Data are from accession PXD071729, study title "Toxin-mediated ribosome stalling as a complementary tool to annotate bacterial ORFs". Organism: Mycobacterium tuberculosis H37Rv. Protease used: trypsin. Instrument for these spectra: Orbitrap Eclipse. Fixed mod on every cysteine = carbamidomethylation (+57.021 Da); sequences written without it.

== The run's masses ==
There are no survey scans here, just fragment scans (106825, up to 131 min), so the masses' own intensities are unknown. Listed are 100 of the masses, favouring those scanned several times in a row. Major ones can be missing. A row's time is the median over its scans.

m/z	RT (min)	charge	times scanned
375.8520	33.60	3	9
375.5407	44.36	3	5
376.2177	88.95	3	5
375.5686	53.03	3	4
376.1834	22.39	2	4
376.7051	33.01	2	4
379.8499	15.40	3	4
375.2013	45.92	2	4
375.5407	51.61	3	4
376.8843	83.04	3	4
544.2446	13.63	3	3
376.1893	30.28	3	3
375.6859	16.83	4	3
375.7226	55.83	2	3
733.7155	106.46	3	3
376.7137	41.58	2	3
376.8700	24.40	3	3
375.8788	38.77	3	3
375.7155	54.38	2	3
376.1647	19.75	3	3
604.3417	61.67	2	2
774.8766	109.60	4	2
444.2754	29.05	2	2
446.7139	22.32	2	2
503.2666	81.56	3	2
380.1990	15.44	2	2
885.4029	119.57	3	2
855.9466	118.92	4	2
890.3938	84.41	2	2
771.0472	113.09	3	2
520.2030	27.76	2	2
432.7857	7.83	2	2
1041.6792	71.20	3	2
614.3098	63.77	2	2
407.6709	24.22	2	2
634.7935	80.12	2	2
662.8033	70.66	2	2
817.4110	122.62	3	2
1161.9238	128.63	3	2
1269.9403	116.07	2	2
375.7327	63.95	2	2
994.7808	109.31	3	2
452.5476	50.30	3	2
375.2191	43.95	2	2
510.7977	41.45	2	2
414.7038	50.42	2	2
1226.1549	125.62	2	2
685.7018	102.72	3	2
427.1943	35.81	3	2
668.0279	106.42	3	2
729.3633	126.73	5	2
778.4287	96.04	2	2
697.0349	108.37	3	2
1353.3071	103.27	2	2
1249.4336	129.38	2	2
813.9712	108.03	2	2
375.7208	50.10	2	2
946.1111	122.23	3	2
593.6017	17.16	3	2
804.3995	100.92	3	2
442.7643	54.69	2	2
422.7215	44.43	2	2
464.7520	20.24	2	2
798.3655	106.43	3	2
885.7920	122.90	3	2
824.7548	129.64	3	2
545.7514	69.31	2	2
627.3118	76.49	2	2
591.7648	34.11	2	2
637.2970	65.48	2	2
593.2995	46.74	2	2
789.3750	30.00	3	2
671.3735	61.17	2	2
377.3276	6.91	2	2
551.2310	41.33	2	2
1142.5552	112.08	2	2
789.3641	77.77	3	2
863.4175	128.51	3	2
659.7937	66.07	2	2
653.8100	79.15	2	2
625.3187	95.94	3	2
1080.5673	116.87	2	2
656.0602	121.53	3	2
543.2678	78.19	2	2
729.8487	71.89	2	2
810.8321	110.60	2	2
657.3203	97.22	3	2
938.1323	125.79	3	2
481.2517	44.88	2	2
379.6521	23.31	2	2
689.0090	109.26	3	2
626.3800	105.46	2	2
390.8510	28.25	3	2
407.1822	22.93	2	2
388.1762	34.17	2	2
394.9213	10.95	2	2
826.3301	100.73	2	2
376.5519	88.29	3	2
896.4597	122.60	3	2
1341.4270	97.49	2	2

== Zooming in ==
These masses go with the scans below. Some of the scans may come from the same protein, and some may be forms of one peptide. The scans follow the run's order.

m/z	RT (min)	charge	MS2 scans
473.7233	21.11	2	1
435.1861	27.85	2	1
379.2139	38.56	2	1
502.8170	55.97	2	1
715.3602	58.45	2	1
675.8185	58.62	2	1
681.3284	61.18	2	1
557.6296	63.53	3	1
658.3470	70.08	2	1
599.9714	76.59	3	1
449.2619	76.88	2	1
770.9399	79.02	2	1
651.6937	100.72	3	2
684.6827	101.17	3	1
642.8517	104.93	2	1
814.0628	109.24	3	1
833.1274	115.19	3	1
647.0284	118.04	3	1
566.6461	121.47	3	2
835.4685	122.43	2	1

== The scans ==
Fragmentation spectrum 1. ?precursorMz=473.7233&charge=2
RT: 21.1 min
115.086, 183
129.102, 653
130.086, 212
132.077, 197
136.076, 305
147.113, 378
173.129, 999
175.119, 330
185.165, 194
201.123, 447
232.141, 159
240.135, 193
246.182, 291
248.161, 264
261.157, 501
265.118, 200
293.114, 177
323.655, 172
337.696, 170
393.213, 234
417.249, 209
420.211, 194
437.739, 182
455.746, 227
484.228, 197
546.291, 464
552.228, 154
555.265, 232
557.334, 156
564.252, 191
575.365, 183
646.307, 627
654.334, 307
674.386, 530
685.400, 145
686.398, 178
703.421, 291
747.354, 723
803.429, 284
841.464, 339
Annotation: 136.076 -> Imm-Y, 175.119 -> y(1), 232.141 -> y(2), 265.118 -> a(2), 293.114 -> b(2), 484.228 -> y(4), 555.265 -> y(5), 654.334 -> y(6)
Best hit: YEVAHDGR
Match probability: 99%
Protein: Possible exported protein (Rv1761c, O06796)

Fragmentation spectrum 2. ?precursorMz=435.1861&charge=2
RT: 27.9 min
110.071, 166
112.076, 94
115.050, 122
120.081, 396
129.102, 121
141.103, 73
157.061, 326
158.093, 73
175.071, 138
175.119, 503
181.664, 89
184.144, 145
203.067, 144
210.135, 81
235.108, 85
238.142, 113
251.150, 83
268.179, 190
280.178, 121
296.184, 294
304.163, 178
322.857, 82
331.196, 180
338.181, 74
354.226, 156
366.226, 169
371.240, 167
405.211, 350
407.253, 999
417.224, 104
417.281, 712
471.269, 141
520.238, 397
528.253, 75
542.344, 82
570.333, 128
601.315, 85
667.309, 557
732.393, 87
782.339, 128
Annotation: 120.081 -> Imm-F, 158.093 -> y(1)-NH3, 175.071 -> a(2), 175.119 -> y(1), 203.067 -> b(2), 304.163 -> y(2), 405.211 -> y(3), 520.238 -> y(4), 667.309 -> y(5), 782.339 -> y(6)
Best hit: SDFDTER
Match probability: 99%
Protein: Possible exported protein (Rv1761c, O06796)

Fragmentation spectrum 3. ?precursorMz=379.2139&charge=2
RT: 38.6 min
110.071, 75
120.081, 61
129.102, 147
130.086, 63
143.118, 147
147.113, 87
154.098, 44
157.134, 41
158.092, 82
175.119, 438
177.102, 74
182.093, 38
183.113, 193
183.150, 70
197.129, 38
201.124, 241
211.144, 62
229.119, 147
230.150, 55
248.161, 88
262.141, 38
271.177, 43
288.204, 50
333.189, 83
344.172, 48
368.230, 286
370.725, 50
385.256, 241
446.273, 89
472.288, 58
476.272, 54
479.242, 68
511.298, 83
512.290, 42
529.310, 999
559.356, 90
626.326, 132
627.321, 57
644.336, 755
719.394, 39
Annotation: 158.092 -> y(1)-NH3, 175.119 -> y(1), 183.150 -> int PL-CO, 201.124 -> a(2), 211.144 -> int PL, 229.119 -> b(2), 271.177 -> y(2)-NH3, 288.204 -> y(2), 368.230 -> y(3)-NH3, 385.256 -> y(3), 472.288 -> y(4), 511.298 -> y(5)-H2O, 529.310 -> y(5), 626.326 -> y(6)-H2O, 644.336 -> y(6)
Best hit: LDGSPLR
Match probability: 99%
Protein: 3'-phosphoadenosine 5'-phosphate phosphatase (cysQ, P9WKJ1)

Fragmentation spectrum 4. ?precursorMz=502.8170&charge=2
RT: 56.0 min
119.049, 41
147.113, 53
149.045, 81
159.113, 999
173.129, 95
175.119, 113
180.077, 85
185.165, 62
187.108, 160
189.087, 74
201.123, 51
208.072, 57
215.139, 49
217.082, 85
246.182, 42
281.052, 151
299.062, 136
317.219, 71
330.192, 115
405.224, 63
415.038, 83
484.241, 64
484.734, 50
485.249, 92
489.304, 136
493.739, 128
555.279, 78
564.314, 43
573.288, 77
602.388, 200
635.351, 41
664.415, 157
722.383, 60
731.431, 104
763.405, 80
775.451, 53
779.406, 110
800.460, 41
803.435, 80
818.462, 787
Annotation: 147.113 -> y(1), 185.165 -> a(2), 664.415 -> y(6), 775.451 -> y(7)-NH3
Best hit: VLQPLGLHK
Match probability: 90%
Protein: L-asparaginase (ansA, P9WPX5)
Likely interfering peptide: SVSELTAAVK, charge 2, m/z 502.79; its peaks: 187.108 -> b(2), 246.182 -> y(2), 317.219 -> y(3), 489.304 -> y(5), 602.388 -> y(6), 731.431 -> y(7), 818.462 -> y(8)

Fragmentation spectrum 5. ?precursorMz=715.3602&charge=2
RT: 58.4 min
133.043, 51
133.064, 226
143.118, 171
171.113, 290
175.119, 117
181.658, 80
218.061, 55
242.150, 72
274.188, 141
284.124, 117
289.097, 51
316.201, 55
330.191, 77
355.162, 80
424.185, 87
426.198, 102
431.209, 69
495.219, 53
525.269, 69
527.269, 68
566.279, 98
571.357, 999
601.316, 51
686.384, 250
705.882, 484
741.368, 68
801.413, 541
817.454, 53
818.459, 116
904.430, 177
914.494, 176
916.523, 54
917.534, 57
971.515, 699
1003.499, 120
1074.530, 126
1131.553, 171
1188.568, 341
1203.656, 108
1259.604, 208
Annotation: 133.043 -> Imm-C(cam), 143.118 -> a(2), 171.113 -> b(2), 175.119 -> y(1), 218.061 -> int GC, 242.150 -> b(3), 274.188 -> y(2), 289.097 -> int AGC, 566.279 -> y(10)^2, 571.357 -> y(5), 686.384 -> y(6), 801.413 -> y(7), 914.494 -> y(8), 971.515 -> y(9), 1131.553 -> y(10), 1188.568 -> y(11), 1259.604 -> y(12)
Best hit: VAAGCGLDDPTVVR
Match probability: 99%
Protein: 6,7-dimethyl-8-ribityllumazine synthase (ribH, P9WHE9)

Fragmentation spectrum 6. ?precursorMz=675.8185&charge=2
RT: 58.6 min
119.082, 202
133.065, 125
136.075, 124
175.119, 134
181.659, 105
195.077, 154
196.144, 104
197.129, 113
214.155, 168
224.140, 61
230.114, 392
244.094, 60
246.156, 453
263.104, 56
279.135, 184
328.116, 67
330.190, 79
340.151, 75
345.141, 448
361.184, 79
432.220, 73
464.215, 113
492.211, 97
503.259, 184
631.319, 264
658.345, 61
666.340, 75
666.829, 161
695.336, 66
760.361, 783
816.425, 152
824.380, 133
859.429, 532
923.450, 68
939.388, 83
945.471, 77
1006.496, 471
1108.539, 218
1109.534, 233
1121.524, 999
Annotation: 175.119 -> y(1), 230.114 -> b(2), 244.094 -> int QD, 246.156 -> y(2), 263.104 -> int DF, 328.116 -> b(3)-NH3, 345.141 -> b(3), 361.184 -> y(3), 432.220 -> y(4), 464.215 -> a(4), 492.211 -> b(4), 503.259 -> y(5), 631.319 -> y(6), 760.361 -> y(7), 859.429 -> y(8), 1006.496 -> y(9), 1121.524 -> y(10)
Best hit: TQDFVEQAADAR
Match probability: 99%
Protein: Aromatic amino acid aminotransferase (pat, P9WML5)

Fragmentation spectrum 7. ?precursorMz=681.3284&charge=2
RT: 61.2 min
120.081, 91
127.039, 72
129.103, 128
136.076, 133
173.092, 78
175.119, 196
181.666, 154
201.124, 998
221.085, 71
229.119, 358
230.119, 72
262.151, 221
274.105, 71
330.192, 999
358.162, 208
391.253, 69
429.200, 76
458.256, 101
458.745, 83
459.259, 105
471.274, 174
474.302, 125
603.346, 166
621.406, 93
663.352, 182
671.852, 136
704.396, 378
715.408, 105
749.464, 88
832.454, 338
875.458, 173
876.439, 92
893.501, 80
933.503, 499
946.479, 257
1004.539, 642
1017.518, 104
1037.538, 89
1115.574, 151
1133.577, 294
Annotation: 175.119 -> y(1), 274.105 -> b(3), 715.408 -> y(6), 946.479 -> y(8), 1017.518 -> y(9)
Best hit: ASDAAACALDLQR
Match probability: 90%
Protein: Uncharacterized protein Rv0891c (Rv0891c, P9WMV1) (or a close relative)
Likely interfering peptide: DLEATQTELVSR, charge 2, m/z 681.35; its peaks: 229.119 -> b(2), 262.151 -> y(2), 358.162 -> b(3), 429.200 -> b(4), 474.302 -> y(4), 603.346 -> y(5), 704.396 -> y(6), 832.454 -> y(7), 933.503 -> y(8), 1004.539 -> y(9), 1133.577 -> y(10)

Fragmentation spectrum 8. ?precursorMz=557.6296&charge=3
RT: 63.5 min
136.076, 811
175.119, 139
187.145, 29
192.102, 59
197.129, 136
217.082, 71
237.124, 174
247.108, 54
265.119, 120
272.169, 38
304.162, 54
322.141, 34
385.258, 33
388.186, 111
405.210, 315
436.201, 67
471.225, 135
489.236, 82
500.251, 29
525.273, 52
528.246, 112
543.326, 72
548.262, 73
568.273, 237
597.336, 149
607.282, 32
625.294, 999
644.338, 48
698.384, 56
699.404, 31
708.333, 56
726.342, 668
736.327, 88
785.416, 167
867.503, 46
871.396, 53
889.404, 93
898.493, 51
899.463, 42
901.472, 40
Annotation: 175.119 -> y(1), 217.082 -> b(2), 272.169 -> y(5)^2, 543.326 -> y(5), 785.416 -> y(17)^2, 867.503 -> y(9)
Best hit: TDTVTSGAAPAGVPGTLR
Match probability: 90%
Protein: 3'-phosphoadenosine 5'-phosphate phosphatase (cysQ, P9WKJ1)

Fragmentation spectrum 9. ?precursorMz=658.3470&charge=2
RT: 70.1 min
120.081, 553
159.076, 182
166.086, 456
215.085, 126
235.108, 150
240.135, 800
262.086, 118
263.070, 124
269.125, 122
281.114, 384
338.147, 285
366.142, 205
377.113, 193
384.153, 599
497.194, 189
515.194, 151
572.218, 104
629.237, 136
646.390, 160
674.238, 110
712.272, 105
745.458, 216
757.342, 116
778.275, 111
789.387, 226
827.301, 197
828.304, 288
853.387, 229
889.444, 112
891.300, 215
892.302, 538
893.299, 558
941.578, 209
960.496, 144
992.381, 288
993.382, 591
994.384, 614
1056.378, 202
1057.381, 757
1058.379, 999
Annotation: 646.390 -> y(6), 745.458 -> y(7), 941.578 -> y(9)
Best hit: DGSDPVVIAVSTR
Match probability: 90%
Protein: L-asparaginase (ansA, P9WPX5)

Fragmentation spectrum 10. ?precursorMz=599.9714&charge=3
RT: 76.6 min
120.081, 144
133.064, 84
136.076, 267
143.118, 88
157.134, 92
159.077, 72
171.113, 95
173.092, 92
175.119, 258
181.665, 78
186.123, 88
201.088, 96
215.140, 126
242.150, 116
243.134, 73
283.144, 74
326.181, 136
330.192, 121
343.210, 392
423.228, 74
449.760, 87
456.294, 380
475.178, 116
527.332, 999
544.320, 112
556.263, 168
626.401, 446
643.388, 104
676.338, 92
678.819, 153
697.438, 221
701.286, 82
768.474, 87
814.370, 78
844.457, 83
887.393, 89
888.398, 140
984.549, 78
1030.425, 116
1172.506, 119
Annotation: 143.118 -> int AV-CO, 171.113 -> int AV, 175.119 -> y(1), 215.140 -> int IT, 242.150 -> int AAV, 243.134 -> int EI, 326.181 -> y(3)-NH3, 343.210 -> y(3), 456.294 -> y(4), 475.178 -> b(5), 527.332 -> y(5), 556.263 -> int PEITD, 626.401 -> y(6), 697.438 -> y(7), 768.474 -> y(8), 984.549 -> y(10), 1172.506 -> b(12)
Best hit: SSN(+0.98)GQPEITDAAVALPAR
Match probability: 90%
Protein: 3'-phosphoadenosine 5'-phosphate phosphatase (cysQ, P9WKJ1)

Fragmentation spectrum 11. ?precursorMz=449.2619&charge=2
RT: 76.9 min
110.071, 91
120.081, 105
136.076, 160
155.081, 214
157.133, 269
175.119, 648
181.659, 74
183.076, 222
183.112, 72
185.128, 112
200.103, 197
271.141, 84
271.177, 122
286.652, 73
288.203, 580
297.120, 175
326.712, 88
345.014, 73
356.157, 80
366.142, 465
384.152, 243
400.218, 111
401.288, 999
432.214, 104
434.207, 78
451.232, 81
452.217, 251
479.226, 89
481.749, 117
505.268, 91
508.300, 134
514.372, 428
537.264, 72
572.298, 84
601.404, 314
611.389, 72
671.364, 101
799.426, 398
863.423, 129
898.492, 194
Annotation: 155.081 -> a(2), 175.119 -> y(1), 183.076 -> b(2), 271.177 -> y(2)-NH3, 288.203 -> y(2), 297.120 -> b(3), 356.157 -> a(4), 366.142 -> b(4)-H2O, 384.152 -> b(4), 401.288 -> y(3), 479.226 -> b(5)-H2O, 514.372 -> y(4), 601.404 -> y(5)
Best hit: (-17.03)-QANSLLLR
Match probability: 99%
Protein: 3'-phosphoadenosine 5'-phosphate phosphatase (cysQ, P9WKJ1)

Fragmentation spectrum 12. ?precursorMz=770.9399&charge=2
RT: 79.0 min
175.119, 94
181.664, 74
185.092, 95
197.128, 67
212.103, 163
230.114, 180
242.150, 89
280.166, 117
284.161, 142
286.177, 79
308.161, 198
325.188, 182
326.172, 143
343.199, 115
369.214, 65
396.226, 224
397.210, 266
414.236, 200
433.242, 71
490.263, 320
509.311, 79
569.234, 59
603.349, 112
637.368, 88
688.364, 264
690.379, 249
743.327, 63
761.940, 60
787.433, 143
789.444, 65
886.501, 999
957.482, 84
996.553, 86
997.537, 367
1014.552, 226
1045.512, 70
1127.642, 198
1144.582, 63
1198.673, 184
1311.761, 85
Annotation: 197.128 -> int PV, 212.103 -> b(2)-H2O, 230.114 -> b(2), 242.150 -> int IQ, 284.161 -> int PVS, 286.177 -> int TLA, 325.188 -> b(3)-H2O, 326.172 -> b(3)-NH3, 343.199 -> b(3), 396.226 -> b(4)-H2O, 397.210 -> b(4)-NH3, 414.236 -> b(4), 433.242 -> y(5), 490.263 -> y(6), 509.311 -> b(5)-H2O, 603.349 -> y(7), 637.368 -> b(6)-H2O, 690.379 -> y(8), 761.940 -> precursor-H2O^2, 789.444 -> y(9), 886.501 -> y(10), 996.553 -> y(11)-H2O, 997.537 -> y(11)-NH3, 1014.552 -> y(11), 1127.642 -> y(12), 1198.673 -> y(13), 1311.761 -> y(14)
Best hit: QTLAIQPVSIGSAGAK
Match probability: 99%
Protein: 3'-phosphoadenosine 5'-phosphate phosphatase (cysQ, P9WKJ1)

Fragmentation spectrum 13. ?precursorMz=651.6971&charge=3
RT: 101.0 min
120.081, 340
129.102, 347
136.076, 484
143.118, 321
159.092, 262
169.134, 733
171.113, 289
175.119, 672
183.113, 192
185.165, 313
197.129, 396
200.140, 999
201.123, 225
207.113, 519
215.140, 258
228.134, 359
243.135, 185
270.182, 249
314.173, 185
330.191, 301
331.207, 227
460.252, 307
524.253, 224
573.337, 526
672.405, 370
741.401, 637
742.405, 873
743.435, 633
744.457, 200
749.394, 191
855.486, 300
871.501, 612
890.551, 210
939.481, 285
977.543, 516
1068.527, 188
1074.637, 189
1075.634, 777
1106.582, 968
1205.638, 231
Annotation: 143.118 -> a(2), 171.113 -> b(2), 175.119 -> y(1), 270.182 -> b(3), 314.173 -> int LEA, 331.207 -> y(3), 460.252 -> y(4), 573.337 -> y(5), 672.405 -> y(6), 743.435 -> y(7), 871.501 -> y(9)
Best hit: AVVLEALGSGNAGAAVIEGVR
Match probability: 90%
Protein: L-asparaginase (ansA, P9WPX5)

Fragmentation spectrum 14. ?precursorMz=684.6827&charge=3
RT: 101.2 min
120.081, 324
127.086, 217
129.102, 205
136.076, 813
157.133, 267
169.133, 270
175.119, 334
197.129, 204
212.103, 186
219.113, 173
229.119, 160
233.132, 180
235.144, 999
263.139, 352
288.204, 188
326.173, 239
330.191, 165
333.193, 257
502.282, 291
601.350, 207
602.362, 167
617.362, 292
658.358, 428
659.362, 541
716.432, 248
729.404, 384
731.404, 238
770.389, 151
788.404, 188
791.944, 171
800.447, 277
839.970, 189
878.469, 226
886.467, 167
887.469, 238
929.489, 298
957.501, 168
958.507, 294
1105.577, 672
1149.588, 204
Annotation: 129.102 -> a(2), 136.076 -> Imm-Y, 175.119 -> y(1), 212.103 -> int GPG, 502.282 -> y(4), 601.350 -> y(5), 729.404 -> y(7), 800.447 -> y(8), 929.489 -> y(9)
Best hit: VGAGYGPGHDLVEAGAVMVPR
Match probability: 90%
Protein: L-asparaginase (ansA, P9WPX5)

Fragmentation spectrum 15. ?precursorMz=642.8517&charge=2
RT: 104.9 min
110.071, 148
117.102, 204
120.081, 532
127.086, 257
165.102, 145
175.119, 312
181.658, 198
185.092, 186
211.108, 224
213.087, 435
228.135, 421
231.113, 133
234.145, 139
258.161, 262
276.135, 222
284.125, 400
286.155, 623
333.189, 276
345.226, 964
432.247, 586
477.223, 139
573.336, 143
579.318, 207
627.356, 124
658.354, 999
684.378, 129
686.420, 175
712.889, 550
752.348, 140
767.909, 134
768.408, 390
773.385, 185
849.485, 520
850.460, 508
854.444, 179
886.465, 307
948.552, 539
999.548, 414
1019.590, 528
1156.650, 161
Annotation: 175.119 -> y(1), 258.161 -> a(2), 286.155 -> b(2), 333.189 -> y(3), 627.356 -> b(5), 658.354 -> y(6), 773.385 -> y(7), 886.465 -> y(8), 999.548 -> y(9)
Best hit: VWIIDPLDGTR
Match probability: 99%
Protein: 3'-phosphoadenosine 5'-phosphate phosphatase (cysQ, P9WKJ1)
Likely interfering peptide: VQFQGGGPHAVYLLDGLR, charge 3, m/z 643.01; its peaks: 228.135 -> b(2), 345.226 -> y(3), 573.336 -> y(5), 686.420 -> y(6), 849.485 -> y(7), 948.552 -> y(8), 1019.590 -> y(9), 1156.650 -> y(10)

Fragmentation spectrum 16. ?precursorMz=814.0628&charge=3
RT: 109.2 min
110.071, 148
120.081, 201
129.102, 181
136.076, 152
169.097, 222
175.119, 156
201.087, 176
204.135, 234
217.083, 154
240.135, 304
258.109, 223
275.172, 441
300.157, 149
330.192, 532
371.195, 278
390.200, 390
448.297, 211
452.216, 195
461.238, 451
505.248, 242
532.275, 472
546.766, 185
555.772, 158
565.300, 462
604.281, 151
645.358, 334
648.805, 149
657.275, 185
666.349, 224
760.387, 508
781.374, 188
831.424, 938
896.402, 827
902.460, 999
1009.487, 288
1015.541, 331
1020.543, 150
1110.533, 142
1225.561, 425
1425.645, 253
Annotation: 129.102 -> y(1)-H2O, 169.097 -> b(2), 201.087 -> int AE, 204.135 -> y(2), 217.083 -> int TD, 240.135 -> b(3), 258.109 -> int AAD, 275.172 -> y(3), 300.157 -> int ADL, 371.195 -> int LAAD, 390.200 -> y(4), 452.216 -> b(5), 461.238 -> y(5), 532.275 -> y(6), 565.300 -> b(6), 645.358 -> y(7), 657.275 -> int PDLTDD, 666.349 -> b(7), 760.387 -> y(8), 781.374 -> b(8), 831.424 -> y(9), 896.402 -> b(9), 902.460 -> y(10), 1009.487 -> b(10), 1015.541 -> y(11), 1110.533 -> b(11), 1225.561 -> b(12), 1425.645 -> b(14)
Best hit: PAAPDLTDDLTDAELAADLAADAGK
Match probability: 99%
Protein: 3'-phosphoadenosine 5'-phosphate phosphatase (cysQ, P9WKJ1)

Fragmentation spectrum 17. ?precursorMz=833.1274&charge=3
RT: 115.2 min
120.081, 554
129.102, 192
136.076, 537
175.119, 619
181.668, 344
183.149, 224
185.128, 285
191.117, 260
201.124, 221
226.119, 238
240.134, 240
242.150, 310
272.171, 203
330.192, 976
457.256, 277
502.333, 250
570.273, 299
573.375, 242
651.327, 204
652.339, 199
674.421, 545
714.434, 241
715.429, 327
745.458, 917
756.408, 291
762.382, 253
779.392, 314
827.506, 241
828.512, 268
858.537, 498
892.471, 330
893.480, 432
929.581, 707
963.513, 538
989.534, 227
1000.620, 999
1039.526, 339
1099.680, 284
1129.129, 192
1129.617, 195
Annotation: 175.119 -> y(1), 242.150 -> b(3), 502.333 -> y(4), 573.375 -> y(5), 674.421 -> y(6), 745.458 -> y(7), 858.537 -> y(8), 929.581 -> y(9), 989.534 -> b(22)-H2O^2, 1000.620 -> y(10), 1099.680 -> y(11)
Best hit: AGLPTSAEDKGAQATVAALATALTLR
Match probability: 90%
Protein: 6,7-dimethyl-8-ribityllumazine synthase (ribH, P9WHE9)

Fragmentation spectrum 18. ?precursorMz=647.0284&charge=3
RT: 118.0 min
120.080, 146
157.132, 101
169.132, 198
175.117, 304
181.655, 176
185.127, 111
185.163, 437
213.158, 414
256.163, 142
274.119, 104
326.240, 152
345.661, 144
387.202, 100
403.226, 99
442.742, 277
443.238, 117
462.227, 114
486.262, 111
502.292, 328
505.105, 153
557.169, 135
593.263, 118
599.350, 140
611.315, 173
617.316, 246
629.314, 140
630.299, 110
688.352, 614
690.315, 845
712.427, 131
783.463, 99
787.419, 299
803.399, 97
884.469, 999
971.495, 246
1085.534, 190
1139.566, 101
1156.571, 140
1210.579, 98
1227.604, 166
Annotation: 175.117 -> y(1), 185.163 -> a(2), 213.158 -> b(2), 256.163 -> int AAL, 274.119 -> int MAA, 326.240 -> b(3), 387.202 -> int LMAA, 403.226 -> y(3), 442.742 -> y(8)^2, 486.262 -> y(9)^2, 502.292 -> y(4), 599.350 -> b(6), 617.316 -> y(5), 688.352 -> y(6), 712.427 -> b(7), 783.463 -> b(8), 787.419 -> y(7), 884.469 -> y(8), 971.495 -> y(9), 1085.534 -> y(10), 1139.566 -> y(11)-NH3, 1156.571 -> y(11), 1210.579 -> y(12)-NH3, 1227.604 -> y(12)
Best hit: VLLMAALAANSPVADVIDR
Match probability: 99%
Protein: L-asparaginase (ansA, P9WPX5)
Likely interfering peptide: LASLFESAVSMLPMSEAR, charge 3, m/z 646.99; its peaks: 185.127 -> b(2), 462.227 -> y(4), 593.263 -> y(5), 690.315 -> y(6), 803.399 -> y(7)

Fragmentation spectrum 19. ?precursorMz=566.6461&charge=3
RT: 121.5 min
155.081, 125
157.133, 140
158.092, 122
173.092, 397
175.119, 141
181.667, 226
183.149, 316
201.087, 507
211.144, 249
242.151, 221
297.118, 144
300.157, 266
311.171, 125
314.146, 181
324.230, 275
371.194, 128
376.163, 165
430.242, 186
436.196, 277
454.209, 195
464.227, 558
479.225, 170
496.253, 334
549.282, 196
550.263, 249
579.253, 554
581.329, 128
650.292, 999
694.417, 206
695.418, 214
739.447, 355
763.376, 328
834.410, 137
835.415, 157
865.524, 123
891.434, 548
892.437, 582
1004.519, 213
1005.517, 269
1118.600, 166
Annotation: 158.092 -> y(1)-NH3, 173.092 -> a(2), 175.119 -> y(1), 183.149 -> int PI-CO, 201.087 -> b(2), 211.144 -> int PI, 242.151 -> int LGA, 300.157 -> b(3), 324.230 -> int PIL, 371.194 -> b(4), 376.163 -> y(2)-NH3, 464.227 -> y(3), 579.253 -> y(4), 581.329 -> b(6), 650.292 -> y(5), 694.417 -> b(7), 763.376 -> y(6), 834.410 -> y(7), 891.434 -> y(8), 892.437 -> y(8) M+1, 1004.519 -> y(9), 1005.517 -> y(9) M+1
Best hit: AEVAPILLGAIADAW(+31.99)R
Match probability: 90%
Protein: 3'-phosphoadenosine 5'-phosphate phosphatase (cysQ, P9WKJ1)

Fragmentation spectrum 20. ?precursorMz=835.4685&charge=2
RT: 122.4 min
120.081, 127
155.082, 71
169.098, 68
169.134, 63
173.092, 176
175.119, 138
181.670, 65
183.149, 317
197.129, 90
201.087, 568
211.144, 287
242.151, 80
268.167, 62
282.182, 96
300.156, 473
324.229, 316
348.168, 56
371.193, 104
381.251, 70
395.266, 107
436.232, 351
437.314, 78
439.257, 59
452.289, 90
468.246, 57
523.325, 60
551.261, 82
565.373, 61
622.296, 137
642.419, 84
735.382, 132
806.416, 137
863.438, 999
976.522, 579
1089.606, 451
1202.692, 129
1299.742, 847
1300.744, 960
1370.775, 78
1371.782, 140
Against scan 19, the neutral mass is about 27.99 Da lighter. Recurring here: that scan's b(2), b(3), b(4) and y(1). Moved by the same mass: scan 19's y(3) to 436.232, y(4) to 551.261, y(5) to 622.296, y(6) to 735.382, y(7) to 806.416.
Annotation: 169.098 -> int AP, 173.092 -> a(2), 175.119 -> y(1), 183.149 -> int PI-CO, 201.087 -> b(2), 211.144 -> int PI, 242.151 -> int LGA, 268.167 -> int VAP, 282.182 -> int API, 300.156 -> b(3), 324.229 -> int PIL, 348.168 -> y(2)-NH3, 371.193 -> b(4), 381.251 -> int VAPI, 395.266 -> int APIL, 436.232 -> y(3), 437.314 -> int PILL, 468.246 -> b(5), 551.261 -> y(4), 565.373 -> int PILLGA, 622.296 -> y(5), 735.382 -> y(6), 806.416 -> y(7), 863.438 -> y(8), 976.522 -> y(9), 1089.606 -> y(10), 1202.692 -> y(11), 1299.742 -> y(12), 1300.744 -> y(12) M+1, 1370.775 -> y(13)
Best hit: AEVAPILLGAIADAW(+3.99)R
Match probability: 90%
Protein: 3'-phosphoadenosine 5'-phosphate phosphatase (cysQ, P9WKJ1)

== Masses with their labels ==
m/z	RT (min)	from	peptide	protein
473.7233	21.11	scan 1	YEVAHDGR	Possible exported protein (O06796)
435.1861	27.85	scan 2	SDFDTER	Possible exported protein (O06796)
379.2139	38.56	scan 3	LDGSPLR	cysQ
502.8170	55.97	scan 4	VLQPLGLHK	ansA
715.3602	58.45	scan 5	VAAGCGLDDPTVVR	ribH
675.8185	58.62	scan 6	TQDFVEQAADAR	pat
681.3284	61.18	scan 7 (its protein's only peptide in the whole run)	ASDAAACALDLQR	Rv0891c (or a close relative) (rests on one peptide)
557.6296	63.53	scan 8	TDTVTSGAAPAGVPGTLR	cysQ
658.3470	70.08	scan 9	DGSDPVVIAVSTR	ansA
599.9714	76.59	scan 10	SSN(+0.98)GQPEITDAAVALPAR	cysQ
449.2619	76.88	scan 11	(-17.03)-QANSLLLR	cysQ
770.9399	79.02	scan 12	QTLAIQPVSIGSAGAK	cysQ
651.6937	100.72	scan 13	AVVLEALGSGNAGAAVIEGVR	ansA
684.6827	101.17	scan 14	VGAGYGPGHDLVEAGAVMVPR	ansA
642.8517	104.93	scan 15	VWIIDPLDGTR	cysQ
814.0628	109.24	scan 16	PAAPDLTDDLTDAELAADLAADAGK	cysQ
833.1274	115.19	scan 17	AGLPTSAEDKGAQATVAALATALTLR	ribH
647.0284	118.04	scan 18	VLLMAALAANSPVADVIDR	ansA
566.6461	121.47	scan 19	AEVAPILLGAIADAW(+31.99)R	cysQ
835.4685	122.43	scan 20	AEVAPILLGAIADAW(+3.99)R	cysQ

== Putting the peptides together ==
- Scans 1 and 2: 2 peptides of Possible exported protein (Rv1761c, O06796). These scans cover residues 2-8 and 60-67 of its 127 residues.
- Scans 3, 8, 10, 11, 12, 15, 16, 19 and 20: 8 peptides of 3'-phosphoadenosine 5'-phosphate phosphatase (cysQ, P9WKJ1). These scans cover residues 4-28, 52-59, 87-97, 117-134, 141-158, 175-190, 230-236 and 252-267 of its 267 residues.
- Scans 4, 9, 13, 14 and 18: 5 peptides of L-asparaginase (ansA, P9WPX5). These scans cover residues 149-157, 224-244, 249-261, 267-287 and 295-313 of its 315 residues.
- Scans 5 and 17: 2 peptides of 6,7-dimethyl-8-ribityllumazine synthase (ribH, P9WHE9). These scans cover residues 42-55 and 129-154 of its 160 residues.